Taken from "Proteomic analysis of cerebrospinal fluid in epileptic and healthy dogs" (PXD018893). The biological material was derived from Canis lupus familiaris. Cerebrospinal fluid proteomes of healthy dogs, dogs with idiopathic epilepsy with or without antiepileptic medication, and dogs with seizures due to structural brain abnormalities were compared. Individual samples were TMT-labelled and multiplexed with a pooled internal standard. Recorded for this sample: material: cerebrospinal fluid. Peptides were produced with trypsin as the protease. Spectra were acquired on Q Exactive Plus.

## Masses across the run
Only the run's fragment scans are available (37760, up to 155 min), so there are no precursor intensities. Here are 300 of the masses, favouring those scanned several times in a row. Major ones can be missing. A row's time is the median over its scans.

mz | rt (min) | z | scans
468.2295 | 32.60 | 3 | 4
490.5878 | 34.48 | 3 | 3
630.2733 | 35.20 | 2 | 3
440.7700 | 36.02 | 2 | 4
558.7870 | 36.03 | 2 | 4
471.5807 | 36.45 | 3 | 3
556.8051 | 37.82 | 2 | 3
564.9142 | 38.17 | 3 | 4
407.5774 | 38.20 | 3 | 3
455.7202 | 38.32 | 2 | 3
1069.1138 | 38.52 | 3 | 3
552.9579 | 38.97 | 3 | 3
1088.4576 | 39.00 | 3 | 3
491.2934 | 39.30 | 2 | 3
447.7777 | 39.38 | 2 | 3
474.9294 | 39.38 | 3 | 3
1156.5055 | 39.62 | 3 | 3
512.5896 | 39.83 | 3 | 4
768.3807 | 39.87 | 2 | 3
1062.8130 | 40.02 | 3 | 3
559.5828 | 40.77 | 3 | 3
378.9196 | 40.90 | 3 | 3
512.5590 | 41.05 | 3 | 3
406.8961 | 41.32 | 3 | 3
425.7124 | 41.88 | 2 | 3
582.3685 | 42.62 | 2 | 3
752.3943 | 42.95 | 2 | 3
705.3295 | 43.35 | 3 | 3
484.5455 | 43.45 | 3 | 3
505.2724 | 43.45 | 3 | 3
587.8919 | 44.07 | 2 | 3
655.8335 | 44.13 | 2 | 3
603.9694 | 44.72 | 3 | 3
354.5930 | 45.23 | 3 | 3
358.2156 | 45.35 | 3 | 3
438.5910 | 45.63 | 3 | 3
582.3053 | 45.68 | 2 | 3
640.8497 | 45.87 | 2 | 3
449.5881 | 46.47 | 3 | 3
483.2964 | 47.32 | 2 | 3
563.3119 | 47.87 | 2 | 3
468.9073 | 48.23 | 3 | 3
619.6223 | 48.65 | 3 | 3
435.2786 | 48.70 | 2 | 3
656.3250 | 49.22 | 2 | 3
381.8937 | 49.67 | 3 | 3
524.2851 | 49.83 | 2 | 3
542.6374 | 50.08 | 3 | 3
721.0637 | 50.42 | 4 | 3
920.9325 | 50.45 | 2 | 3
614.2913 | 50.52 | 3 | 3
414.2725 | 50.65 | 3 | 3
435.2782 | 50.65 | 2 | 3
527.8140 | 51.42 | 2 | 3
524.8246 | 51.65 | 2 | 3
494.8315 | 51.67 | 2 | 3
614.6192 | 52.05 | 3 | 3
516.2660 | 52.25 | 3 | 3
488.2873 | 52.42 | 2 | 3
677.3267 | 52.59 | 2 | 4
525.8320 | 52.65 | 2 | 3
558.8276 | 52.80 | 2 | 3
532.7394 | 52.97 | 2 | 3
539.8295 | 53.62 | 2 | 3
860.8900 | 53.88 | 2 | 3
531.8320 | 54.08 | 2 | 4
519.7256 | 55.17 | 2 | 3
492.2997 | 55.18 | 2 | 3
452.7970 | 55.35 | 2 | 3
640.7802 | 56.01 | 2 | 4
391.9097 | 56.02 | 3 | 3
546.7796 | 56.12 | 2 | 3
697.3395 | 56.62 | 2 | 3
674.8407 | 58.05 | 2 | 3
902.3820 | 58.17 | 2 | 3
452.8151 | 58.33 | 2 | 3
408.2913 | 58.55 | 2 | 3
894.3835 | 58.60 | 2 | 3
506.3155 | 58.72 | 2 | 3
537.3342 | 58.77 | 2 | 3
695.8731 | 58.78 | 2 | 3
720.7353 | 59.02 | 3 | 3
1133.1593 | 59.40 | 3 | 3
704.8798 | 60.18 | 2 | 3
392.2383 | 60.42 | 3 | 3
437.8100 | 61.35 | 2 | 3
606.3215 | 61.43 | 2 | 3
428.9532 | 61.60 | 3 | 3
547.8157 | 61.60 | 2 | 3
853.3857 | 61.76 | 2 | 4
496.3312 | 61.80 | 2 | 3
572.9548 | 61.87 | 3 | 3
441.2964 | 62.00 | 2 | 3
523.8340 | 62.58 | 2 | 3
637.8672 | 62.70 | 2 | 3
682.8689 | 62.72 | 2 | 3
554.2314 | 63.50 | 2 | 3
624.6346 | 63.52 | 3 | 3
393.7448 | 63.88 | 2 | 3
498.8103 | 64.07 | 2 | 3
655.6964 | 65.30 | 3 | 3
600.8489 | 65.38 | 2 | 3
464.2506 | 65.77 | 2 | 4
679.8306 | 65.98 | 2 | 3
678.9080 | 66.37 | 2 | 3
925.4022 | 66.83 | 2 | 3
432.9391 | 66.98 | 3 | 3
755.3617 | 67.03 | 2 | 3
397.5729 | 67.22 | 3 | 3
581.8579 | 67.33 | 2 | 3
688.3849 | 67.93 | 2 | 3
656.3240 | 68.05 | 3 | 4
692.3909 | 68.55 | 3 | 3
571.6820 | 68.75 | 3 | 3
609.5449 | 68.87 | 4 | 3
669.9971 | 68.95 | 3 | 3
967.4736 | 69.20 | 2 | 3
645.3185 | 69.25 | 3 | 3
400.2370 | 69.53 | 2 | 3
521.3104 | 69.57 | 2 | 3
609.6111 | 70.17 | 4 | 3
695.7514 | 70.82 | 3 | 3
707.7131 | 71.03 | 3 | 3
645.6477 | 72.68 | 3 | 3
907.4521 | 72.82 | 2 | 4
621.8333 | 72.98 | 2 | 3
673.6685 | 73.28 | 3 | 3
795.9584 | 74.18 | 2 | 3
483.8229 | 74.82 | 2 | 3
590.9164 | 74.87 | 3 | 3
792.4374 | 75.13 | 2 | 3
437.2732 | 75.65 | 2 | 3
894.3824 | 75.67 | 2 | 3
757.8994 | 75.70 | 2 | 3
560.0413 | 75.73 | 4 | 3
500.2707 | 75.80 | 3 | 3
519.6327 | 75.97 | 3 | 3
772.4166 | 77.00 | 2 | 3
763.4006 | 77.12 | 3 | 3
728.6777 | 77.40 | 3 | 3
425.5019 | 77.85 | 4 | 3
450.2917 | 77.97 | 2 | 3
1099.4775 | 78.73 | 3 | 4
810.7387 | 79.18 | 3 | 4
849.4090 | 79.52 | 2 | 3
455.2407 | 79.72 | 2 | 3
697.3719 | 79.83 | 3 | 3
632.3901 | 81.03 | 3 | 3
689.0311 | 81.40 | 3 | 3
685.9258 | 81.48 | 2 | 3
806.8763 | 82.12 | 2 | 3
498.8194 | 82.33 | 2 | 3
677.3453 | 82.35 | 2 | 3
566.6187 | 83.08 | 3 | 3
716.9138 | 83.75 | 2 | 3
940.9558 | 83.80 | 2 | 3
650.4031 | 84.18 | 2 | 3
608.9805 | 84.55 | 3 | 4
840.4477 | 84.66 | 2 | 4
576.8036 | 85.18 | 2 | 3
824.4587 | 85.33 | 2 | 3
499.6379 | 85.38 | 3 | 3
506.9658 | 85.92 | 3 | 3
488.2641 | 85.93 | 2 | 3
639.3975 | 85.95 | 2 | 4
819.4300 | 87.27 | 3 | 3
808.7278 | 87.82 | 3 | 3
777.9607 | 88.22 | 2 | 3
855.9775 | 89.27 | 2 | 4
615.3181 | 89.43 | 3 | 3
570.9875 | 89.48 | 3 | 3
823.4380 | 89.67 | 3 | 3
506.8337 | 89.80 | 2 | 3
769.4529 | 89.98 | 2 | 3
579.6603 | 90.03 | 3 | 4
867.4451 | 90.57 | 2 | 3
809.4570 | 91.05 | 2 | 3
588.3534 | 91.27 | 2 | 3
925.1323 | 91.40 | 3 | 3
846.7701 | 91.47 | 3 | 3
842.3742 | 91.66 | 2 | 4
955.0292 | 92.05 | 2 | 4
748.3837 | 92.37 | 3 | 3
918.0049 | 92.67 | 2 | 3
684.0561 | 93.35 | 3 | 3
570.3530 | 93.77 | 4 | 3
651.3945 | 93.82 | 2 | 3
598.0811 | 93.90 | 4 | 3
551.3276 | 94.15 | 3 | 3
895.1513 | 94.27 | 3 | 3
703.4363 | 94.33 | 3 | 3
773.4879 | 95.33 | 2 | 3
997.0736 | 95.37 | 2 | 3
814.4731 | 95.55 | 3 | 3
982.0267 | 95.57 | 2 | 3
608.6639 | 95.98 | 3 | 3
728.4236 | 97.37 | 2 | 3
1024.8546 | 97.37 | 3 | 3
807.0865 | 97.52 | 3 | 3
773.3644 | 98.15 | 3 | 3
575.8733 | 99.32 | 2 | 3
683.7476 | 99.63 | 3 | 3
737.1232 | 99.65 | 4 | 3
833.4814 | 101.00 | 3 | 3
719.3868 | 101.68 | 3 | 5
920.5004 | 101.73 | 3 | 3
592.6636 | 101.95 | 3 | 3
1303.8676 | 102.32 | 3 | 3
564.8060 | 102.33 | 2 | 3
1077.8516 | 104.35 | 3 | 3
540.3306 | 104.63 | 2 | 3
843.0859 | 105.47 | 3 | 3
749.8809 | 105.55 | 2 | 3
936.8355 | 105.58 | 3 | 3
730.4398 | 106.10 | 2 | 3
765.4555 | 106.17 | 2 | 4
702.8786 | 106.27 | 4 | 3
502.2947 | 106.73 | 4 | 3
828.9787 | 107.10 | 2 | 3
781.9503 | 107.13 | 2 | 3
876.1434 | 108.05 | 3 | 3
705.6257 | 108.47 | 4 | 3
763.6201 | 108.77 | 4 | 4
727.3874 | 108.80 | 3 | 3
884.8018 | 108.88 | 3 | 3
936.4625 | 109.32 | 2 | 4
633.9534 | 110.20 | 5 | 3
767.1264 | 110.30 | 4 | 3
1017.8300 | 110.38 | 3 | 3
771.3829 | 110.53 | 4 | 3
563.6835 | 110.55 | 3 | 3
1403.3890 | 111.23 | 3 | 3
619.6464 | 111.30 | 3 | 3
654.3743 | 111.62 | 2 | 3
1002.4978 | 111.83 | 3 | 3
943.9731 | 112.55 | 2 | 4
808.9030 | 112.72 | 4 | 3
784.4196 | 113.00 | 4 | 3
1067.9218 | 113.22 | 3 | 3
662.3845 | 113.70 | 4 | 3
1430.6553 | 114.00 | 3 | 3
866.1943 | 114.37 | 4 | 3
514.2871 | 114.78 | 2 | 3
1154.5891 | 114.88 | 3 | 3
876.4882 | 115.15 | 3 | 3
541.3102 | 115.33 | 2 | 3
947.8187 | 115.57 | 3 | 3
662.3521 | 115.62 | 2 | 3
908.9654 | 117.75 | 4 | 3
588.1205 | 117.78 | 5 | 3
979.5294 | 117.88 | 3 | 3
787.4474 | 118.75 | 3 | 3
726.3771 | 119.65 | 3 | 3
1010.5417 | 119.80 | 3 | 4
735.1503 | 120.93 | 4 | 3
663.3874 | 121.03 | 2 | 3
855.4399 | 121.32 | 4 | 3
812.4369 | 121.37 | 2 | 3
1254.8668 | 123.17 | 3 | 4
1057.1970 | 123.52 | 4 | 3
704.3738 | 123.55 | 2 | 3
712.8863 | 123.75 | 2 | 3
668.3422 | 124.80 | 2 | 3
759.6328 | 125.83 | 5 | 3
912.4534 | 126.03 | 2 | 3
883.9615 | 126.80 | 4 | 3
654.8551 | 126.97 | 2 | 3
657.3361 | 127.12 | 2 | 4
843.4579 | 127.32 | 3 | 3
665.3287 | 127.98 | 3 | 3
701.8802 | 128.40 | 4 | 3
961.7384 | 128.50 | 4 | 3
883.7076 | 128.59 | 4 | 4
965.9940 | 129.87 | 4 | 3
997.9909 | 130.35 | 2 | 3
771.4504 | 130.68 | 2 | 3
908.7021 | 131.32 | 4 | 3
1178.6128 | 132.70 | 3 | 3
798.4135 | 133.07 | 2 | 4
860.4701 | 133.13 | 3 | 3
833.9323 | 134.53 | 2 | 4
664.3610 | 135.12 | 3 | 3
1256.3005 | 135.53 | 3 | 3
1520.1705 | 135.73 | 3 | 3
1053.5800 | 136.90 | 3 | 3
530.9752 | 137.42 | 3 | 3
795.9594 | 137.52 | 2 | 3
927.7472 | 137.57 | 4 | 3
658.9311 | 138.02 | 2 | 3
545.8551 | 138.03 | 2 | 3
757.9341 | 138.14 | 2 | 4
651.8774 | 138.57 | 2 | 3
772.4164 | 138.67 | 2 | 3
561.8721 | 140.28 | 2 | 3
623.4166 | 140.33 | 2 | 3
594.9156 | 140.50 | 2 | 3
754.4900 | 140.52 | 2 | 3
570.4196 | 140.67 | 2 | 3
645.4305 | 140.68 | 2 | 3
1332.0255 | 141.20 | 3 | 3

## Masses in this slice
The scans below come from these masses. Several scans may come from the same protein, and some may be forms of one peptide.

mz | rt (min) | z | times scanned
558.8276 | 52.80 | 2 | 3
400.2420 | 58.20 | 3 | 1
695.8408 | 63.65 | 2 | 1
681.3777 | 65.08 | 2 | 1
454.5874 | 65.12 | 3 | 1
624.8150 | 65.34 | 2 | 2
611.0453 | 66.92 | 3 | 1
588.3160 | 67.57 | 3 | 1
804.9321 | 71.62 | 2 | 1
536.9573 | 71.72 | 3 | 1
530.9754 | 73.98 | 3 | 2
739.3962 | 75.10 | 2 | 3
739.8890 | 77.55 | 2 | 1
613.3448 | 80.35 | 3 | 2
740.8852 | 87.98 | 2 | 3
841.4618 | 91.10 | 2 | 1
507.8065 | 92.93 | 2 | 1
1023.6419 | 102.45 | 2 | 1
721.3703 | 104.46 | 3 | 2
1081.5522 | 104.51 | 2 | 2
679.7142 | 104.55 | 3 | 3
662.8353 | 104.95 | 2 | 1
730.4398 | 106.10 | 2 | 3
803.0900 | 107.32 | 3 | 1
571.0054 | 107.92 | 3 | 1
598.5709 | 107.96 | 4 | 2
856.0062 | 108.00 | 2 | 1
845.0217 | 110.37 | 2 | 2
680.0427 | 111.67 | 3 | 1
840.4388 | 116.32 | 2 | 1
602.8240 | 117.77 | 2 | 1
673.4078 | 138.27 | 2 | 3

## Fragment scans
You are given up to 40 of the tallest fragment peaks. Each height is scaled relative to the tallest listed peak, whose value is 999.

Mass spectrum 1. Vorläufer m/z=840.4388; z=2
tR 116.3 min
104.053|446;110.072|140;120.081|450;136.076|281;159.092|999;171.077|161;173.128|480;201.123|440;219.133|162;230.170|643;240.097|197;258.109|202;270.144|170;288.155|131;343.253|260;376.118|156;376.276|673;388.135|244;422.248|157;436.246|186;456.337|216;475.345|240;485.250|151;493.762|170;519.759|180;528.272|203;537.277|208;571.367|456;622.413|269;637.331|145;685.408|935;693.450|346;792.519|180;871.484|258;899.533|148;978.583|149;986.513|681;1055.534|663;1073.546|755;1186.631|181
Leading candidate: [TMT6plex]-LLDNWDSLSSTVT (prob. 99%)
Matched peaks: 159.092 [imm W], 201.123 [y(2)-H2O], 219.133 [y(2)], 230.170 [cleaved tag], 270.144 [int(SLS-H2O)], 288.155 [int(SLS)], 343.253 [b(1)], 456.337 [b(2)], 571.367 [b(3)], 685.408 [b(4)], 871.484 [b(5)], 986.513 [b(6)], 1055.534 [b(7)-H2O], 1073.546 [b(7)], 1186.631 [b(8)]

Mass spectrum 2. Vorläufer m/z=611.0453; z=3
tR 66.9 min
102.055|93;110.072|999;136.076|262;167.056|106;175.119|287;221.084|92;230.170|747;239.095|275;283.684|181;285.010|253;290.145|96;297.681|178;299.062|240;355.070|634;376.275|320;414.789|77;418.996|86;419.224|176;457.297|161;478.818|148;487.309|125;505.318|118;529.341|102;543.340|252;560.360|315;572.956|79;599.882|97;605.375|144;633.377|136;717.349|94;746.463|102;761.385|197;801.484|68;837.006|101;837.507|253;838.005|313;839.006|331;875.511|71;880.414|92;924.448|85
Leading candidate: [TMT6plex]-QK[TMT6plex]LQELQEK[TMT6plex] (prob. 99%)
Matched peaks: 102.055 [imm E], 230.170 [cleaved tag], 376.275 [y(1)], 414.789 [b(3)(2+)], 478.818 [b(4)(2+)], 487.309 [y(2)-H2O], 505.318 [y(2)], 543.340 [b(5)(2+)], 599.882 [b(6)(2+)], 605.375 [parent-NH3(3+)], 633.377 [y(3)], 746.463 [y(4)], 875.511 [y(5)]

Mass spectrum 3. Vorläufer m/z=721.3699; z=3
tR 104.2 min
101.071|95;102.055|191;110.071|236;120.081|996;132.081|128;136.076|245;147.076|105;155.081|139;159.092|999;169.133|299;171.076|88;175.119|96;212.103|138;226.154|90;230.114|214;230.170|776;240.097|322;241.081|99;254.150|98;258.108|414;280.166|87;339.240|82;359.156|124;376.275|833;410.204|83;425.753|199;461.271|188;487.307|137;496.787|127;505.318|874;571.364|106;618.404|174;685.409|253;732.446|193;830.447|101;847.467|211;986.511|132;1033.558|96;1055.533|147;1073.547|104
Leading candidate: EQIGPVTQEFWDNLEK[TMT6plex] (prob. 80%); else EQLGPVTQEFWDNLEK[TMT6plex] (prob. 5%)
Leucine and isoleucine cannot be told apart here.
Matched peaks (top candidate): 101.071 [imm Q], 102.055 [a(1)], 120.081 [imm F], 155.081 [int(GP)], 159.092 [imm W], 230.114 [a(2)], 230.170 [cleaved tag], 240.097 [b(2)-H2O], 241.081 [b(2)-NH3], 254.150 [int(GPV)], 258.108 [b(2)], 359.156 [int(TQE)], 376.275 [y(1)], 410.204 [b(4)-H2O], 487.307 [y(2)-H2O], 505.318 [y(2)], 618.404 [y(3)], 732.446 [y(4)], 830.447 [y(5)-NH3], 847.467 [y(5)], 1033.558 [y(6)]

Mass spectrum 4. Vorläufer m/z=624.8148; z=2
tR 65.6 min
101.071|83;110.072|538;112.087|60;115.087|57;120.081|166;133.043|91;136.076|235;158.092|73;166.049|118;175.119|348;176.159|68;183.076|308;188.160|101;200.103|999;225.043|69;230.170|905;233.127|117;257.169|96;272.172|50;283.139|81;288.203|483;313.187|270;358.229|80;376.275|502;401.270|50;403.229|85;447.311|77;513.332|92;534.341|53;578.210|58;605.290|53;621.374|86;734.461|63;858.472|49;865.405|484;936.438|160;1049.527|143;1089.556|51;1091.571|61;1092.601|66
Leading candidate: AQLAPYSDDLR (prob. 99%)
Matched peaks: 101.071 [imm Q], 112.087 [imm R-NH3], 136.076 [imm Y], 158.092 [y(1)-NH3], 175.119 [y(1)], 183.076 [b(2)-NH3], 200.103 [b(2)], 288.203 [y(2)], 313.187 [b(3)], 403.229 [y(3)], 578.210 [int(PYSDD)], 605.290 [y(5)], 865.405 [y(7)], 936.438 [y(8)], 1049.527 [y(9)]

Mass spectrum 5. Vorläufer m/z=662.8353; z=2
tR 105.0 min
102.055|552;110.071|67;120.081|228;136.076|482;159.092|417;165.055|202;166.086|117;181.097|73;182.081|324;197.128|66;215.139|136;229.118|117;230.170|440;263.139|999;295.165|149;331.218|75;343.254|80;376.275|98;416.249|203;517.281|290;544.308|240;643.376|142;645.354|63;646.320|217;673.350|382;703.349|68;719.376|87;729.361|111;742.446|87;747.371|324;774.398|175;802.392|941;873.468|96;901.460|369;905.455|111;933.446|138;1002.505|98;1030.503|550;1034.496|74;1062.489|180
Leading candidate: [TMT6plex]-WQEEVELY (prob. 99%)
Matched peaks: 102.055 [imm E], 136.076 [imm Y], 159.092 [imm W], 182.081 [y(1)], 229.118 [int(EV)], 230.170 [cleaved tag], 295.165 [y(2)], 416.249 [b(1)], 544.308 [b(2)], 645.354 [a(3)], 673.350 [b(3)], 774.398 [a(4)], 802.392 [b(4)], 873.468 [a(5)], 901.460 [b(5)], 1002.505 [a(6)], 1030.503 [b(6)]

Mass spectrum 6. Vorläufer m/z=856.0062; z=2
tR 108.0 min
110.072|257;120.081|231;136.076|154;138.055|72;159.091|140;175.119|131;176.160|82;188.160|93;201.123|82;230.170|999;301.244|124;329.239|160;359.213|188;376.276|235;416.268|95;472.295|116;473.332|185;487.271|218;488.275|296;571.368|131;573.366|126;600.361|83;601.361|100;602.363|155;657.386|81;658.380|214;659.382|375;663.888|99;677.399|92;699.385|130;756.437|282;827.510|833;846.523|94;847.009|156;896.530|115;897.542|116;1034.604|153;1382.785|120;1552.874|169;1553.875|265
Leading candidate: [TMT6plex]-VSLLAAIDEATK[TMT6plex] with a sodium ion in place of a proton (+21.982 Da); the site is not settled (prob. 40%); else another sequence or form (prob. 60%)
Matched peaks: 230.170 [cleaved tag], 301.244 [a(1)], 329.239 [b(1)], 376.276 [y(1)], 416.268 [b(2)], 659.382 [y(4)-H2O], 677.399 [y(4)], 847.009 [parent-H2O(2+)], 1034.604 [b(8)], 1382.785 [y(11)]

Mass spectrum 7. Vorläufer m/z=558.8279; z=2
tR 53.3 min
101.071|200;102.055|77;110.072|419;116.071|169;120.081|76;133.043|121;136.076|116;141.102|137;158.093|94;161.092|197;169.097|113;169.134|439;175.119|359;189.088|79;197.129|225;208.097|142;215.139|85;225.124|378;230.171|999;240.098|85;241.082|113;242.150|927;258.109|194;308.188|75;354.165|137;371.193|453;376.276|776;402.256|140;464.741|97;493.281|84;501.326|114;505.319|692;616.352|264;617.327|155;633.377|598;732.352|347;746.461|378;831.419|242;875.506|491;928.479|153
Compared with scan 2, the neutral mass is about 714.47 Da lighter. Recurring here: that scan's y(1), y(2), y(3), y(4) and y(5).
Leading candidate: LQELQEK[TMT6plex] (prob. 99%)
Matched peaks: 101.071 [imm Q], 102.055 [imm E], 225.124 [b(2)-NH3], 230.171 [cleaved tag], 240.098 [int(QE-H2O)], 242.150 [b(2)], 258.109 [int(QE)], 354.165 [b(3)-NH3], 371.193 [b(3)], 376.276 [y(1)], 493.281 [y(6)-H2O(2+)], 505.319 [y(2)], 616.352 [y(3)-NH3], 633.377 [y(3)], 746.461 [y(4)], 875.506 [y(5)]

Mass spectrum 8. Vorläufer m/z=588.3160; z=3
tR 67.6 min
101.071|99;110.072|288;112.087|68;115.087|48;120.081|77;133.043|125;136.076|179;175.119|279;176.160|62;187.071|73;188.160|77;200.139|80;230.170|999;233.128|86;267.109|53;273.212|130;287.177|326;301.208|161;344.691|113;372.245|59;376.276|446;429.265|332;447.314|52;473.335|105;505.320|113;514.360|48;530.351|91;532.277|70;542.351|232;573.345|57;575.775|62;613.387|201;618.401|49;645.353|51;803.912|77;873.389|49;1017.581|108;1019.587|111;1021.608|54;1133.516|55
Leading candidate: [TMT6plex]-AQLAPYSDDLRER (prob. 99%)
Matched peaks: 101.071 [imm Q], 112.087 [imm R-NH3], 136.076 [imm Y], 175.119 [y(1)], 230.170 [cleaved tag], 273.212 [a(1)], 287.177 [y(4)(2+)], 301.208 [b(1)], 344.691 [y(5)(2+)], 429.265 [b(2)], 514.360 [a(3)], 542.351 [b(3)], 573.345 [y(4)], 575.775 [y(9)(2+)], 613.387 [b(4)], 1133.516 [y(9)-NH3]

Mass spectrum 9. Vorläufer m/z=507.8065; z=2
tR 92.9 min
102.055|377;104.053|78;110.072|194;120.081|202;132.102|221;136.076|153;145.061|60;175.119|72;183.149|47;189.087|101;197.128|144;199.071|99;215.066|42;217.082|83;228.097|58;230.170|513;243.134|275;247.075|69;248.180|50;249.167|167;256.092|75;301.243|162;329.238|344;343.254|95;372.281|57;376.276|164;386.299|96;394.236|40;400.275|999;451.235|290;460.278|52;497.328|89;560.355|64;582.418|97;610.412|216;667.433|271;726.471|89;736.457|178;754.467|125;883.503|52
Leading candidate: [TMT6plex]-VAPLGSEL (prob. 99%)
Matched peaks: 102.055 [imm E], 132.102 [y(1)], 145.061 [int(GS)], 189.087 [int(SE-CO)], 199.071 [int(SE-H2O)], 217.082 [int(SE)], 230.170 [cleaved tag], 243.134 [y(2)-H2O], 301.243 [a(1)], 329.238 [b(1)], 372.281 [a(2)], 400.275 [b(2)], 497.328 [b(3)], 582.418 [a(4)], 610.412 [b(4)], 667.433 [b(5)], 726.471 [a(6)], 736.457 [b(6)-H2O], 754.467 [b(6)], 883.503 [b(7)]

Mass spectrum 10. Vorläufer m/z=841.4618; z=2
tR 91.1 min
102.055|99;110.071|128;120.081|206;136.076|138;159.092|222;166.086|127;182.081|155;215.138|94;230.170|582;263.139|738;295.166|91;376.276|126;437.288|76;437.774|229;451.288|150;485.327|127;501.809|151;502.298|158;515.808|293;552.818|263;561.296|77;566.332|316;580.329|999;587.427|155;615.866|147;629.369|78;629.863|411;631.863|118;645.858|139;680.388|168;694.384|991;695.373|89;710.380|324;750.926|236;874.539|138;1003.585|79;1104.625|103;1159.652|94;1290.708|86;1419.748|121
Compared with scan 5, the neutral mass is about 357.25 Da heavier. Shared peaks include that scan's y(1) and y(2). Moved by the same mass: scan 5's b(4) to 1159.652 (b(5) here).
Leading candidate: [TMT6plex]-K[TMT6plex]WQEEVELY (prob. 99%)
Matched peaks: 102.055 [imm E], 136.076 [imm Y], 159.092 [imm W], 182.081 [y(1)], 230.170 [cleaved tag], 295.166 [y(2)], 515.808 [b(4)(2+)], 580.329 [b(5)(2+)], 587.427 [b(1)], 629.863 [b(6)(2+)], 694.384 [b(7)(2+)], 750.926 [b(8)(2+)], 1159.652 [b(5)]

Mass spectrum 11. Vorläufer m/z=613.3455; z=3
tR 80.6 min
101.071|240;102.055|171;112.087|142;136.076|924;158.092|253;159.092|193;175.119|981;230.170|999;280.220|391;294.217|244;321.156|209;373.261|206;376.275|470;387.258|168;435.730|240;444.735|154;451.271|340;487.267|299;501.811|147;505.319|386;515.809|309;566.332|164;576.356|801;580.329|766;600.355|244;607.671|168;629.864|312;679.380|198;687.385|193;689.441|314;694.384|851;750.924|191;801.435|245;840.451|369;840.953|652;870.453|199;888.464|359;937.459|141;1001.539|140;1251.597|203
Against scan 10, this peptide measures about 156.11 Da heavier. The peaks in common include that scan's b(4)(2+), b(5)(2+), b(6)(2+), b(7)(2+) and b(8)(2+). Moved by the same mass: that scan's y(2) to 451.271 (y(3) here).
Leading candidate: [TMT6plex]-K[TMT6plex]WQEEVELYR (prob. 99%)
Matched peaks: 101.071 [imm Q], 102.055 [imm E], 112.087 [imm R-NH3], 136.076 [imm Y], 158.092 [y(1)-NH3], 159.092 [imm W], 175.119 [y(1)], 230.170 [cleaved tag], 294.217 [b(1)(2+)], 321.156 [y(2)-NH3], 387.258 [b(2)(2+)], 451.271 [y(3)], 515.809 [b(4)(2+)], 580.329 [b(5)(2+)], 607.671 [parent-NH3(3+)], 629.864 [b(6)(2+)], 679.380 [y(5)], 694.384 [b(7)(2+)], 750.924 [b(8)(2+)], 937.459 [y(7)], 1251.597 [y(9)]

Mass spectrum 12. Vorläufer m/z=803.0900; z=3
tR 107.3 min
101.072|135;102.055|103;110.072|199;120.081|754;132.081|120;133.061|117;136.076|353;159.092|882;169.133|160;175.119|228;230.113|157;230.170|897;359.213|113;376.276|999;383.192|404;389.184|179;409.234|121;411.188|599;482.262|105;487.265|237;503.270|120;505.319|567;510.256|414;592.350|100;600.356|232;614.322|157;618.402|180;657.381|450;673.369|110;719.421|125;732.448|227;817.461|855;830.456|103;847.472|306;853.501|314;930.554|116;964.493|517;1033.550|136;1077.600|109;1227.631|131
Leading candidate: unknown

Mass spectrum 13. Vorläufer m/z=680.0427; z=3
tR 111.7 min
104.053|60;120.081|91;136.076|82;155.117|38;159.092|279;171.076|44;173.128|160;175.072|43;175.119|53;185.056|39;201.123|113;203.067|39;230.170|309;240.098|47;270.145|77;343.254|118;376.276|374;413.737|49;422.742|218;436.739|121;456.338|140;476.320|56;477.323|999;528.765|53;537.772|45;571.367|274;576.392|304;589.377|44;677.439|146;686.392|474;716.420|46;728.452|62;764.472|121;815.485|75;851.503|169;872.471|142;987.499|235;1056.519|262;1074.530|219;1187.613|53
Relative to scan 1, this peptide measures about 358.24 Da heavier. Shared peaks include scan 1's b(1), b(2) and b(3).
Leading candidate: [TMT6plex]-LLDN[Deamidated]WDSLSSTVTK[TMT6plex] (prob. 99%)
Matched peaks: 159.092 [imm W], 173.128 [int(SL-CO)], 175.072 [int(SS)], 185.056 [int(DS-H2O)], 201.123 [int(SL)], 203.067 [int(DS)], 230.170 [cleaved tag], 343.254 [b(1)], 376.276 [y(1)], 456.338 [b(2)], 477.323 [y(2)], 571.367 [b(3)], 576.392 [y(3)], 677.439 [y(4)], 686.392 [b(4)], 764.472 [y(5)], 851.503 [y(6)], 872.471 [b(5)], 987.499 [b(6)], 1056.519 [b(7)-H2O], 1074.530 [b(7)], 1187.613 [b(8)]

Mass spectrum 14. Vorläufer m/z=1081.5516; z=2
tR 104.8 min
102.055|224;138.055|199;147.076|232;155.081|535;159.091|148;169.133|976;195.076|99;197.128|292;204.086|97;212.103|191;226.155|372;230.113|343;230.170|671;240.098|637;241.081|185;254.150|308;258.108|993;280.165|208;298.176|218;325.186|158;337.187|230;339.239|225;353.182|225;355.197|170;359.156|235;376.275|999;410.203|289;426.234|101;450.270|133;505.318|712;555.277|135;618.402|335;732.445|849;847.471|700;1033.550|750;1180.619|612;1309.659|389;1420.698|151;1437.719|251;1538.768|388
Leading candidate: EQIGPVTQEFWDNLEK[TMT6plex] (prob. 90%); else EQLGPVTQEFWDNLEK[TMT6plex] (prob. 10%)
Leucine and isoleucine cannot be told apart here.
Matched peaks (top candidate): 102.055 [a(1)], 155.081 [int(GP)], 159.091 [imm W], 169.133 [int(PV-CO)], 197.128 [int(PV)], 230.113 [a(2)], 230.170 [cleaved tag], 240.098 [b(2)-H2O], 241.081 [b(2)-NH3], 254.150 [int(GPV)], 258.108 [b(2)], 280.165 [int(PVT-H2O)], 298.176 [int(PVT)], 353.182 [b(3)-H2O], 355.197 [int(GPVT)], 359.156 [int(TQE)], 376.275 [y(1)], 410.203 [b(4)-H2O], 426.234 [int(PVTQ)], 505.318 [y(2)], 555.277 [int(PVTQE)], 618.402 [y(3)], 732.445 [y(4)], 847.471 [y(5)], 1033.550 [y(6)], 1180.619 [y(7)], 1309.659 [y(8)], 1420.698 [y(9)-NH3], 1437.719 [y(9)], 1538.768 [y(10)]

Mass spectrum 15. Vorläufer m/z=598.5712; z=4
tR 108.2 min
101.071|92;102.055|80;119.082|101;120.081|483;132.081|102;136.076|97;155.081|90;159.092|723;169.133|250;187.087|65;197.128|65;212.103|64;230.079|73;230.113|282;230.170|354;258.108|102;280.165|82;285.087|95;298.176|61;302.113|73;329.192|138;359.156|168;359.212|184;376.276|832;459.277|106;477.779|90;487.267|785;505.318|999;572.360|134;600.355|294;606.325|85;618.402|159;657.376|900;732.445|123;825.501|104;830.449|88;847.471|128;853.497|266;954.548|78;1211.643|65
Against scan 14, this peptide measures about 229.17 Da heavier. The peaks in common include that scan's y(1), y(2), y(3), y(4) and y(5). Shifted by that mass: that scan's b(2) to 487.267.
Leading candidate: [TMT6plex]-EQIGPVTQEFWDNLEK[TMT6plex] (prob. 95%)
Matched peaks: 101.071 [imm Q], 102.055 [imm E], 120.081 [imm F], 155.081 [int(GP)], 159.092 [imm W], 169.133 [int(PV-CO)], 197.128 [int(PV)], 212.103 [int(TQ-H2O)], 230.079 [int(DN)], 230.113 [int(TQ)], 230.170 [cleaved tag], 258.108 [int(QE)], 280.165 [int(PVT-H2O)], 298.176 [int(PVT)], 302.113 [int(WD)], 359.156 [int(TQE)], 359.212 [b(1)], 376.276 [y(1)], 459.277 [a(2)], 487.267 [b(2)], 505.318 [y(2)], 572.360 [a(3)], 600.355 [b(3)], 618.402 [y(3)], 657.376 [b(4)], 732.445 [y(4)], 825.501 [a(6)], 830.449 [y(5)-NH3], 847.471 [y(5)], 853.497 [b(6)], 954.548 [b(7)], 1211.643 [b(9)]

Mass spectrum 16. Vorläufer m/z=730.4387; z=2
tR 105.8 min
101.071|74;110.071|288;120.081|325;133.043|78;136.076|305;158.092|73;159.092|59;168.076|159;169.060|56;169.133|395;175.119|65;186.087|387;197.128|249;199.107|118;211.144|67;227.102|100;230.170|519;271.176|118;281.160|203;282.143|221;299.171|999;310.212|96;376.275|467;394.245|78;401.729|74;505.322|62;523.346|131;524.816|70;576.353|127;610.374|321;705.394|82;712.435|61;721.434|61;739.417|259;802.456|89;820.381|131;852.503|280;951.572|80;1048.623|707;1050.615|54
Leading candidate: QGLLPVLESFK[TMT6plex] (prob. 99%)
Matched peaks: 101.071 [a(1)], 120.081 [imm F], 158.092 [a(2)], 168.076 [b(2)-H2O], 169.060 [b(2)-NH3], 169.133 [int(PV-CO)], 186.087 [b(2)], 197.128 [int(PV)], 211.144 [int(LP)], 230.170 [cleaved tag], 271.176 [a(3)], 281.160 [b(3)-H2O], 282.143 [b(3)-NH3], 299.171 [b(3)], 310.212 [int(LPV)], 376.275 [y(1)], 394.245 [b(4)-H2O], 523.346 [y(2)], 524.816 [y(7)(2+)], 610.374 [y(3)], 721.434 [parent-H2O(2+)], 739.417 [y(4)], 852.503 [y(5)], 951.572 [y(6)], 1048.623 [y(7)]

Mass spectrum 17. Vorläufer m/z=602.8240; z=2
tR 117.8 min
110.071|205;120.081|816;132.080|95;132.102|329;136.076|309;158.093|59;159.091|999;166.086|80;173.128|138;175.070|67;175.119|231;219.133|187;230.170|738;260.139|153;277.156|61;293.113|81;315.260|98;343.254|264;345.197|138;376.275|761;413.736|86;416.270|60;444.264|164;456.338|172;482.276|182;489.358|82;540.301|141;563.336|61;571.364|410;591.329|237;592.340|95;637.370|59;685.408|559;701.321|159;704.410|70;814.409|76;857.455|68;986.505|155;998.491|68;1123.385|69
Relative to scan 1, the neutral mass is about 475.23 Da lighter. Shared peaks include scan 1's b(1), b(2), b(3), b(4) and b(6).
Leading candidate: [TMT6plex]-LLDNWDSL (prob. 99%)
Matched peaks: 132.102 [y(1)], 159.091 [imm W], 219.133 [y(2)], 230.170 [cleaved tag], 315.260 [a(1)], 343.254 [b(1)], 456.338 [b(2)], 571.364 [b(3)], 685.408 [b(4)], 986.505 [b(6)]

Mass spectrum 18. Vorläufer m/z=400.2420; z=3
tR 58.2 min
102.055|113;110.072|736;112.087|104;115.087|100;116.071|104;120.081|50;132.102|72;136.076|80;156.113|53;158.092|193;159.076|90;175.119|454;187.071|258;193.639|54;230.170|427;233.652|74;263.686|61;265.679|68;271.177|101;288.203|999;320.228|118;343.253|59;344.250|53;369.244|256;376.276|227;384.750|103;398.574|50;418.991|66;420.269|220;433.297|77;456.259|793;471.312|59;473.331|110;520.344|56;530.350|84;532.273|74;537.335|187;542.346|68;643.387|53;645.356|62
Leading candidate: [TMT6plex]-RPALEDLR (prob. 99%)
Matched peaks: 102.055 [imm E], 112.087 [imm R-NH3], 158.092 [y(1)-NH3], 175.119 [y(1)], 193.639 [b(1)(2+)], 230.170 [cleaved tag], 233.652 [b(2)-NH3(2+)], 271.177 [y(2)-NH3], 288.203 [y(2)], 456.259 [b(6)(2+)], 532.273 [y(4)], 537.335 [b(3)-NH3], 645.356 [y(5)]

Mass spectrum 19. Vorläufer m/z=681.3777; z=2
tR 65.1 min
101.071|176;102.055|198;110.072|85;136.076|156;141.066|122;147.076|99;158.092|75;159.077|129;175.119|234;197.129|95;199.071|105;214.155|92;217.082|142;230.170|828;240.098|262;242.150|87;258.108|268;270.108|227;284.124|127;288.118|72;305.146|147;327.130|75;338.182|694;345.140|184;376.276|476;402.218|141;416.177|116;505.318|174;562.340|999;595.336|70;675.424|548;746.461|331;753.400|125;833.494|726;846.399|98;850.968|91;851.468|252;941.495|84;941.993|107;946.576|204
Leading candidate: ASEQLSALGEK[TMT6plex] (prob. 99%)
Matched peaks: 101.071 [imm Q], 102.055 [imm E], 141.066 [b(2)-H2O], 159.077 [b(2)], 199.071 [int(SE-H2O)], 214.155 [int(QL-CO)], 217.082 [int(SE)], 230.170 [cleaved tag], 240.098 [int(EQ-H2O)], 242.150 [int(QL)], 258.108 [int(EQ)], 270.108 [b(3)-H2O], 288.118 [b(3)], 327.130 [int(SEQ-H2O)], 345.140 [int(SEQ)], 376.276 [y(1)], 416.177 [b(4)], 505.318 [y(2)], 562.340 [y(3)], 675.424 [y(4)], 746.461 [y(5)], 833.494 [y(6)], 946.576 [y(7)]

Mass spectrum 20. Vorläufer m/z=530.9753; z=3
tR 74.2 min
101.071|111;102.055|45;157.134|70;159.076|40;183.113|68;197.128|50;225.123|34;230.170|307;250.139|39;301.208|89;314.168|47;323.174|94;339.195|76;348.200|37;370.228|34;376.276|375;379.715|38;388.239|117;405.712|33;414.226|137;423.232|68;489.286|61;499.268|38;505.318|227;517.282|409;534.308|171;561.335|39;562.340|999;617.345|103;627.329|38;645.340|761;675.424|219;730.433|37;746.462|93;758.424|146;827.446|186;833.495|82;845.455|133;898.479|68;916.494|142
Compared with scan 19, this peptide measures about 229.16 Da heavier. The peaks in common include scan 19's y(1), y(2), y(3), y(4), y(5) and y(6). Moved by the same mass: that scan's b(2) to 388.239, b(3) to 517.282, b(4) to 645.340.
Leading candidate: [TMT6plex]-ASEQLSALGEK[TMT6plex] (prob. 99%)
Matched peaks: 101.071 [imm Q], 102.055 [imm E], 159.076 [int(SA)], 230.170 [cleaved tag], 301.208 [b(1)], 370.228 [b(2)-H2O], 376.276 [y(1)], 388.239 [b(2)], 489.286 [a(3)], 499.268 [b(3)-H2O], 505.318 [y(2)], 517.282 [b(3)], 562.340 [y(3)], 617.345 [a(4)], 627.329 [b(4)-H2O], 645.340 [b(4)], 675.424 [y(4)], 730.433 [a(5)], 746.462 [y(5)], 758.424 [b(5)], 827.446 [b(6)-H2O], 833.495 [y(6)], 845.455 [b(6)], 898.479 [b(7)-H2O], 916.494 [b(7)]

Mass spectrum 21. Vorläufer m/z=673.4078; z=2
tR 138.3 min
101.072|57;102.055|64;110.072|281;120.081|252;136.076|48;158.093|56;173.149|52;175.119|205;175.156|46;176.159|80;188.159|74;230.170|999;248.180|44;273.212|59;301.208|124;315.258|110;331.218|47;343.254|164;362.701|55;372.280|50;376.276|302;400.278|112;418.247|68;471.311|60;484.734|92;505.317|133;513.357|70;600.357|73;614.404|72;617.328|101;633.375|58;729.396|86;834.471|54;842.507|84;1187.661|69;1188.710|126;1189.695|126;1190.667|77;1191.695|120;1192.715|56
Relative to scan 7, the neutral mass is about 229.16 Da heavier. Shared peaks include that scan's y(1), y(2) and y(3). Moved by the same mass: that scan's b(2) to 471.311, b(3) to 600.357.
Leading candidate: [TMT6plex]-LQELQEK[TMT6plex] (prob. 99%)
Matched peaks: 101.072 [imm Q], 102.055 [imm E], 230.170 [cleaved tag], 315.258 [a(1)], 343.254 [b(1)], 376.276 [y(1)], 471.311 [b(2)], 505.317 [y(2)], 600.357 [b(3)], 633.375 [y(3)]

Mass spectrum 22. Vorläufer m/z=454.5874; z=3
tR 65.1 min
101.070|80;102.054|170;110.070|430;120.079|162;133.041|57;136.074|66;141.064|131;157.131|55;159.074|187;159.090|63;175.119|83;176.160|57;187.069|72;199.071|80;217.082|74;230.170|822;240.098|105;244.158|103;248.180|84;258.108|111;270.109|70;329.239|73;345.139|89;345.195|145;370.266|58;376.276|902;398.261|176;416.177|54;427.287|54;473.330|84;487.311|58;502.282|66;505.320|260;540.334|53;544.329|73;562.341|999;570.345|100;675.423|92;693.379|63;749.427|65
The same neutral mass as scan 19, in a different charge state and at about the same time. Recurring here: that scan's b(2), b(4), y(1), y(2), y(3) and y(4).
Leading candidate: ASEQLSALGEK[TMT6plex] (prob. 99%)
Matched peaks: 101.070 [imm Q], 102.054 [imm E], 141.064 [b(2)-H2O], 159.074 [b(2)], 199.071 [int(SE-H2O)], 217.082 [int(SE)], 230.170 [cleaved tag], 240.098 [int(EQ-H2O)], 244.158 [y(2)-H2O(2+)], 258.108 [int(EQ)], 270.109 [b(3)-H2O], 345.139 [int(SEQ)], 376.276 [y(1)], 416.177 [b(4)], 487.311 [y(2)-H2O], 505.320 [y(2)], 544.329 [y(3)-H2O], 562.341 [y(3)], 675.423 [y(4)]

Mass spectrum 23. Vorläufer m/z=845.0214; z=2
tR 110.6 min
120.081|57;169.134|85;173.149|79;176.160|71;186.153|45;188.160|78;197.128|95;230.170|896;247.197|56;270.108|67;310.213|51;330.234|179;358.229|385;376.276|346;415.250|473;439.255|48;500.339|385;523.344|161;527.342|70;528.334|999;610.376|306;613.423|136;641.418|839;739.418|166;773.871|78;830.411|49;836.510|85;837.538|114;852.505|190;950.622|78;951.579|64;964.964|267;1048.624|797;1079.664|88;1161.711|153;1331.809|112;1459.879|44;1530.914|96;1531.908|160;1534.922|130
Against scan 16, the neutral mass is about 229.17 Da heavier. The peaks in common include that scan's y(1), y(2), y(3), y(4), y(5), y(6) and y(7). Shifted by that mass: scan 16's b(2) to 415.250, b(3) to 528.334.
Leading candidate: [TMT6plex]-QGLLPVLESFK[TMT6plex] (prob. 99%)
Matched peaks: 120.081 [imm F], 169.134 [int(PV-CO)], 197.128 [int(PV)], 230.170 [cleaved tag], 310.213 [int(LPV)], 330.234 [a(1)], 358.229 [b(1)], 376.276 [y(1)], 415.250 [b(2)], 439.255 [int(PVLE)], 500.339 [a(3)], 523.344 [y(2)], 528.334 [b(3)], 610.376 [y(3)], 613.423 [a(4)], 641.418 [b(4)], 739.418 [y(4)], 836.510 [parent-NH3(2+)], 837.538 [b(6)], 852.505 [y(5)], 950.622 [b(7)], 951.579 [y(6)], 1048.624 [y(7)], 1079.664 [b(8)], 1161.711 [y(8)], 1331.809 [y(10)]

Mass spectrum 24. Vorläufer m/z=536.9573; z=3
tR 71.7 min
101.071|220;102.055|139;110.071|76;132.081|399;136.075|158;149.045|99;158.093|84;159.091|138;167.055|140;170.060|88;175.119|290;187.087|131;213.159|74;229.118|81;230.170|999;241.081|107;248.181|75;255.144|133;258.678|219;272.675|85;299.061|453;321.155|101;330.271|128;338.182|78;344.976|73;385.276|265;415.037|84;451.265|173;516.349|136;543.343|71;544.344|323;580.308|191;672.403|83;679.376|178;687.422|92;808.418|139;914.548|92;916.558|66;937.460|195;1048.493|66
Relative to scan 11, this peptide measures about 229.16 Da lighter. The peaks in common include scan 11's y(1), y(3), y(5) and y(7). Moved by the same mass, divided by the ion's charge: that scan's b(2)(2+) to 272.675.
Leading candidate: K[TMT6plex]WQEEVELYR (prob. 75%); else [TMT6plex]-KWQEEVELYR (prob. 25%)
Localization is not certain.
Matched peaks (top candidate): 101.071 [imm Q], 102.055 [imm E], 136.075 [imm Y], 158.093 [y(1)-NH3], 159.091 [imm W], 175.119 [y(1)], 230.170 [cleaved tag], 272.675 [b(2)(2+)], 321.155 [y(2)-NH3], 330.271 [a(1)], 338.182 [y(2)], 451.265 [y(3)], 516.349 [a(2)], 544.344 [b(2)], 580.308 [y(4)], 672.403 [b(3)], 679.376 [y(5)], 808.418 [y(6)], 937.460 [y(7)], 1048.493 [y(8)-NH3]

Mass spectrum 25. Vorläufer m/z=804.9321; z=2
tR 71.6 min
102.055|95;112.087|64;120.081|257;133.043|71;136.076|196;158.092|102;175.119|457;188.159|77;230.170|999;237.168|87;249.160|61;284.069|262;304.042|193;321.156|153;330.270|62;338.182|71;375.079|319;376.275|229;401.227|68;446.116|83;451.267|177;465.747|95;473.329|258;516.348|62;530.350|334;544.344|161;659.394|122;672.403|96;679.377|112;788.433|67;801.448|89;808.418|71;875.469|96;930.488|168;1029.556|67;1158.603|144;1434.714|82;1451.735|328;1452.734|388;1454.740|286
Relative to scan 11, the neutral mass is about 229.17 Da lighter. The peaks in common include scan 11's y(1), y(3) and y(5). Shifted by that mass, divided by the ion's charge: that scan's b(5)(2+) to 465.747.
Leading candidate: K[TMT6plex]WQEEVELYR (prob. 65%); else [TMT6plex]-KWQEEVELYR (prob. 35%)
Localization is not certain.
Matched peaks (top candidate): 102.055 [imm E], 112.087 [imm R-NH3], 136.076 [imm Y], 158.092 [y(1)-NH3], 175.119 [y(1)], 230.170 [cleaved tag], 321.156 [y(2)-NH3], 330.270 [a(1)], 338.182 [y(2)], 451.267 [y(3)], 465.747 [b(5)(2+)], 516.348 [a(2)], 544.344 [b(2)], 672.403 [b(3)], 679.377 [y(5)], 801.448 [b(4)], 808.418 [y(6)], 930.488 [b(5)], 1029.556 [b(6)], 1158.603 [b(7)]

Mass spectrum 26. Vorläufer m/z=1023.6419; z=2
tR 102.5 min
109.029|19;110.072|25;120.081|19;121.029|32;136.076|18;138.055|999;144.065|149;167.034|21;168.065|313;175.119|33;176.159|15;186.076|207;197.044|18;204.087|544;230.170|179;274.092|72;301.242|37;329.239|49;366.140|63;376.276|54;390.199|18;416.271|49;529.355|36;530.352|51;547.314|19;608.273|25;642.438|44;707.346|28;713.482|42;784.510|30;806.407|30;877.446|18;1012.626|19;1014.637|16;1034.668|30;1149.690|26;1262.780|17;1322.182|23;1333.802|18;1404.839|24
Leading candidate: [TMT6plex]-VSLLAAIDEATK[TMT6plex]K[TMT6plex] (prob. 90%)
Matched peaks: 230.170 [cleaved tag], 301.242 [a(1)], 329.239 [b(1)], 376.276 [y(1)], 416.271 [b(2)], 529.355 [b(3)], 642.438 [b(4)], 713.482 [b(5)], 784.510 [b(6)], 1012.626 [b(8)], 1014.637 [parent-H2O(2+)], 1034.668 [y(5)], 1149.690 [y(6)], 1262.780 [y(7)], 1333.802 [y(8)], 1404.839 [y(9)]

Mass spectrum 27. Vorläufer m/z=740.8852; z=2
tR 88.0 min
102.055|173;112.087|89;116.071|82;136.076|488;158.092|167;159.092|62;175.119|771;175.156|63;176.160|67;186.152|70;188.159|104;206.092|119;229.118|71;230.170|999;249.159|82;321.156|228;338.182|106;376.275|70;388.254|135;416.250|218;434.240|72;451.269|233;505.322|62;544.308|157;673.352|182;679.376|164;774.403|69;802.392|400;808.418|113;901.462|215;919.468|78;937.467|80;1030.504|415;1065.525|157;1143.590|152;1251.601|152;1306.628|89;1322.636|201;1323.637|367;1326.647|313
Compared with scan 5, this peptide measures about 156.10 Da heavier. The peaks in common include scan 5's b(1), b(2), b(3), b(4), b(5) and b(6). Shifted by that mass: that scan's y(1) to 338.182 (y(2) here), y(2) to 451.269 (y(3) here).
Leading candidate: [TMT6plex]-WQEEVELYR (prob. 99%)
Matched peaks: 102.055 [imm E], 112.087 [imm R-NH3], 136.076 [imm Y], 158.092 [y(1)-NH3], 159.092 [imm W], 175.119 [y(1)], 229.118 [int(EV)], 230.170 [cleaved tag], 321.156 [y(2)-NH3], 338.182 [y(2)], 388.254 [a(1)], 416.250 [b(1)], 434.240 [y(3)-NH3], 451.269 [y(3)], 544.308 [b(2)], 673.352 [b(3)], 679.376 [y(5)], 774.403 [a(4)], 802.392 [b(4)], 808.418 [y(6)], 901.462 [b(5)], 937.467 [y(7)], 1030.504 [b(6)], 1065.525 [y(8)], 1143.590 [b(7)]

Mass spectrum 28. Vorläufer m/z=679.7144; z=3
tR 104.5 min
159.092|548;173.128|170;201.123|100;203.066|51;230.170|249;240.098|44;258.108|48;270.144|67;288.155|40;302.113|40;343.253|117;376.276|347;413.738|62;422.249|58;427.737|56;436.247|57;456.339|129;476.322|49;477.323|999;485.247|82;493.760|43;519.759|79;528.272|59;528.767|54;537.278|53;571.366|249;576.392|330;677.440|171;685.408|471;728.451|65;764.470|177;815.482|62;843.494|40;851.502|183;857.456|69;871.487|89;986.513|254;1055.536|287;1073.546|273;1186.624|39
Against scan 13, this peptide measures about 0.98 Da lighter. Shared peaks include scan 13's b(2), b(3), y(1), y(2), y(3), y(4), y(5) and y(6). Shifted by that mass: scan 13's b(4) to 685.408, b(5) to 871.487, b(6) to 986.513, b(7) to 1073.546, b(8) to 1186.624.
Leading candidate: [TMT6plex]-LLDNWDSLSSTVTK[TMT6plex] (prob. 99%)
Matched peaks: 159.092 [imm W], 173.128 [int(SL-CO)], 201.123 [int(SL)], 203.066 [int(DS)], 230.170 [cleaved tag], 270.144 [int(SLS-H2O)], 288.155 [int(SLS)], 302.113 [int(WD)], 343.253 [b(1)], 376.276 [y(1)], 456.339 [b(2)], 477.323 [y(2)], 571.366 [b(3)], 576.392 [y(3)], 677.440 [y(4)], 685.408 [b(4)], 764.470 [y(5)], 843.494 [a(5)], 851.502 [y(6)], 871.487 [b(5)], 986.513 [b(6)], 1055.536 [b(7)-H2O], 1073.546 [b(7)], 1186.624 [b(8)]

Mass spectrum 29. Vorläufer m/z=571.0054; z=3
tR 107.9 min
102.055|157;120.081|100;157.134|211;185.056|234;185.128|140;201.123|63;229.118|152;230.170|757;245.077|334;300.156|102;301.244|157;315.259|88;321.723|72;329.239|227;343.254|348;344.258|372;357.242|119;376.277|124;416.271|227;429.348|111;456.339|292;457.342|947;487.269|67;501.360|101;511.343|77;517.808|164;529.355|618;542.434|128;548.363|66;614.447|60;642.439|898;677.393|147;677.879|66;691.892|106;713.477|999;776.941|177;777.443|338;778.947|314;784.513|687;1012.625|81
Relative to scan 26, this peptide measures about 335.27 Da lighter. Shared peaks include that scan's b(1), b(2), b(3), b(4), b(5), b(6), b(8) and y(1).
Leading candidate: [TMT6plex]-VSLLAAIDEATK[TMT6plex] with a sodium ion in place of a proton (+21.982 Da) (unlocalised) (prob. 90%)
Matched peaks: 157.134 [int(LA-CO)], 185.128 [int(LA)], 201.123 [int(SL)], 229.118 [int(ID)], 230.170 [cleaved tag], 300.156 [int(AID)], 301.244 [a(1)], 329.239 [b(1)], 376.277 [y(1)], 416.271 [b(2)], 501.360 [a(3)], 511.343 [b(3)-H2O], 529.355 [b(3)], 548.363 [y(3)], 614.447 [a(4)], 642.439 [b(4)], 691.892 [y(11)(2+)], 713.477 [b(5)], 784.513 [b(6)], 1012.625 [b(8)]

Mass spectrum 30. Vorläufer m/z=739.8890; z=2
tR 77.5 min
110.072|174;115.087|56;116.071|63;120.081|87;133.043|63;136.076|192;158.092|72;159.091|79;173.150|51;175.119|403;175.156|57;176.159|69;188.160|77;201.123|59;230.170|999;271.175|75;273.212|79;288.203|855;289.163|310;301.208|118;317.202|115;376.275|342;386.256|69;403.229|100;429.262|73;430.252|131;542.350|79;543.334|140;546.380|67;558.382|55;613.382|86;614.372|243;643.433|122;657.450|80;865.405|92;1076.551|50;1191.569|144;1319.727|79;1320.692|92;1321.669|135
Relative to scan 4, this peptide measures about 230.15 Da heavier. The peaks in common include scan 4's y(1), y(2), y(3) and y(7). Shifted by that mass: that scan's b(2) to 430.252, b(3) to 543.334.
Leading candidate: [TMT6plex]-AQ[Deamidated]LAPYSDDLR (prob. 98%)
Matched peaks: 136.076 [imm Y], 158.092 [y(1)-NH3], 175.119 [y(1)], 230.170 [cleaved tag], 271.175 [y(2)-NH3], 273.212 [a(1)], 288.203 [y(2)], 301.208 [b(1)], 403.229 [y(3)], 430.252 [b(2)], 543.334 [b(3)], 614.372 [b(4)], 865.405 [y(7)], 1076.551 [b(8)], 1191.569 [b(9)]

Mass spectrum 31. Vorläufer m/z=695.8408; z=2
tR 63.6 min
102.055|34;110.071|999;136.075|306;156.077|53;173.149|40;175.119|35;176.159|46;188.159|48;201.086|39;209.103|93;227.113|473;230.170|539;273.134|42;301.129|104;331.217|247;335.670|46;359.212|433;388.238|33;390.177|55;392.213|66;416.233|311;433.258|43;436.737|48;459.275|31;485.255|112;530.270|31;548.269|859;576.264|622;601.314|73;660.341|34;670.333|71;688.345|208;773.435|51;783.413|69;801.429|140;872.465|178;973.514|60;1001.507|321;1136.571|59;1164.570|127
Leading candidate: [TMT6plex]-EGGGASLAEYHA (prob. 99%)
Matched peaks: 102.055 [imm E], 110.071 [imm H], 136.075 [imm Y], 201.086 [int(AE)], 209.103 [y(2)-H2O], 227.113 [y(2)], 230.170 [cleaved tag], 273.134 [int(YH-CO)], 301.129 [int(YH)], 331.217 [a(1)], 359.212 [b(1)], 388.238 [a(2)], 390.177 [y(3)], 416.233 [b(2)], 601.314 [b(5)], 670.333 [b(6)-H2O], 688.345 [b(6)], 773.435 [a(7)], 783.413 [b(7)-H2O], 801.429 [b(7)], 872.465 [b(8)], 973.514 [a(9)], 1001.507 [b(9)], 1136.571 [a(10)], 1164.570 [b(10)]

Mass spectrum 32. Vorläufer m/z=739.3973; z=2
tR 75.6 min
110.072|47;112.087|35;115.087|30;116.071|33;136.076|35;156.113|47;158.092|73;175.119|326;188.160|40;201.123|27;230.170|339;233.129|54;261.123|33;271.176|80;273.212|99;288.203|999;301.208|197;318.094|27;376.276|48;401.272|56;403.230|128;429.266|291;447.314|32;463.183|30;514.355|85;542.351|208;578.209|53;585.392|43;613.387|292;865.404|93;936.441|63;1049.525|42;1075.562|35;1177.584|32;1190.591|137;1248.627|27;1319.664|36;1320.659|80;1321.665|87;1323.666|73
Relative to scan 4, this peptide measures about 229.16 Da heavier. Recurring here: scan 4's y(1), y(2), y(3), y(7), y(8) and y(9). Moved by the same mass: scan 4's b(2) to 429.266, b(3) to 542.351.
Leading candidate: [TMT6plex]-AQLAPYSDDLR (prob. 99%)
Matched peaks: 112.087 [imm R-NH3], 136.076 [imm Y], 158.092 [y(1)-NH3], 175.119 [y(1)], 230.170 [cleaved tag], 233.129 [int(PY-CO)], 261.123 [int(PY)], 271.176 [y(2)-NH3], 273.212 [a(1)], 288.203 [y(2)], 301.208 [b(1)], 318.094 [int(SDD)], 401.272 [a(2)], 403.230 [y(3)], 429.266 [b(2)], 463.183 [int(PYSD)], 514.355 [a(3)], 542.351 [b(3)], 578.209 [int(PYSDD)], 585.392 [a(4)], 613.387 [b(4)], 865.404 [y(7)], 936.441 [y(8)], 1049.525 [y(9)], 1075.562 [b(8)], 1177.584 [y(10)], 1190.591 [b(9)]

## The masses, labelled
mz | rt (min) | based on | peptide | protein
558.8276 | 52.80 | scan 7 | LQELQEK[TMT6plex] | APOA1
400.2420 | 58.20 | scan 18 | [TMT6plex]-RPALEDLR | APOA1
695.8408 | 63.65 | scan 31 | [TMT6plex]-EGGGASLAEYHA | APOA1
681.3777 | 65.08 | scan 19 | ASEQLSALGEK[TMT6plex] | APOA1
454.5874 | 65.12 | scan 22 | ASEQLSALGEK[TMT6plex] | APOA1
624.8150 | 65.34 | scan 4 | AQLAPYSDDLR | APOA1
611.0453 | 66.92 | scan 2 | [TMT6plex]-QK[TMT6plex]LQELQEK[TMT6plex] | APOA1
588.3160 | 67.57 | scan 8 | [TMT6plex]-AQLAPYSDDLRER | APOA1
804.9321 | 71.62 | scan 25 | K[TMT6plex]WQEEVELYR (site uncertain) | APOA1
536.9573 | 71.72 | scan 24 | K[TMT6plex]WQEEVELYR (site uncertain) | APOA1
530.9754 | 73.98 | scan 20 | [TMT6plex]-ASEQLSALGEK[TMT6plex] | APOA1
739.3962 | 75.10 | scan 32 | [TMT6plex]-AQLAPYSDDLR | APOA1
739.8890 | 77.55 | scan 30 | [TMT6plex]-AQ[Deamidated]LAPYSDDLR | APOA1
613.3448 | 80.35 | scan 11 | [TMT6plex]-K[TMT6plex]WQEEVELYR | APOA1
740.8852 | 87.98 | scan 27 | [TMT6plex]-WQEEVELYR | APOA1
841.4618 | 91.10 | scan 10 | [TMT6plex]-K[TMT6plex]WQEEVELY | APOA1
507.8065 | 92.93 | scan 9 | [TMT6plex]-VAPLGSEL | APOA1
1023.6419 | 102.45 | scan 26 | [TMT6plex]-VSLLAAIDEATK[TMT6plex]K[TMT6plex] | APOA1
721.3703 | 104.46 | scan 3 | EQIGPVTQEFWDNLEK[TMT6plex] (I or L uncertain) | APOA1
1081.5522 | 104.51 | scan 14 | EQIGPVTQEFWDNLEK[TMT6plex] | APOA1
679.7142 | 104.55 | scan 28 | [TMT6plex]-LLDNWDSLSSTVTK[TMT6plex] | APOA1
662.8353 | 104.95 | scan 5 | [TMT6plex]-WQEEVELY | APOA1
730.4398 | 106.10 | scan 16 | QGLLPVLESFK[TMT6plex] | APOA1
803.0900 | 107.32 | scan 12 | no label | -
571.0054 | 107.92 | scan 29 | [TMT6plex]-VSLLAAIDEATK[TMT6plex] + a sodium ion in place of a proton (+21.982 Da) (site open) | APOA1
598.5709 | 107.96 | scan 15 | [TMT6plex]-EQIGPVTQEFWDNLEK[TMT6plex] | APOA1
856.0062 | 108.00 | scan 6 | [TMT6plex]-VSLLAAIDEATK[TMT6plex] with a sodium ion in place of a proton (+21.982 Da); the site is not settled (only a guess) | APOA1, if the peptide is right
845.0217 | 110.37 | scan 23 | [TMT6plex]-QGLLPVLESFK[TMT6plex] | APOA1
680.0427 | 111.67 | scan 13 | [TMT6plex]-LLDN[Deamidated]WDSLSSTVTK[TMT6plex] | APOA1
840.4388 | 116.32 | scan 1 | [TMT6plex]-LLDNWDSLSSTVT | APOA1
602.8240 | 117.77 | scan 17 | [TMT6plex]-LLDNWDSL | APOA1
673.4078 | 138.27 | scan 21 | [TMT6plex]-LQELQEK[TMT6plex] | APOA1

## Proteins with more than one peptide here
- Scans 1, 2, 3, 4, 5, 7, 8, 9, 10, 11, 13, 14, 15, 16, 17, 18, 19, 20, 21, 22, 23, 24, 25, 26, 27, 28, 29, 30, 31 and 32: 19 peptides of Apolipoprotein A-I (APOA1, P02648). These scans cover residues 69-82, 85-100, 130-139, 142-149, 155-163, 184-196, 206-217, 219-229 and 231-262 of its 266 residues. Scan 6 may belong here too.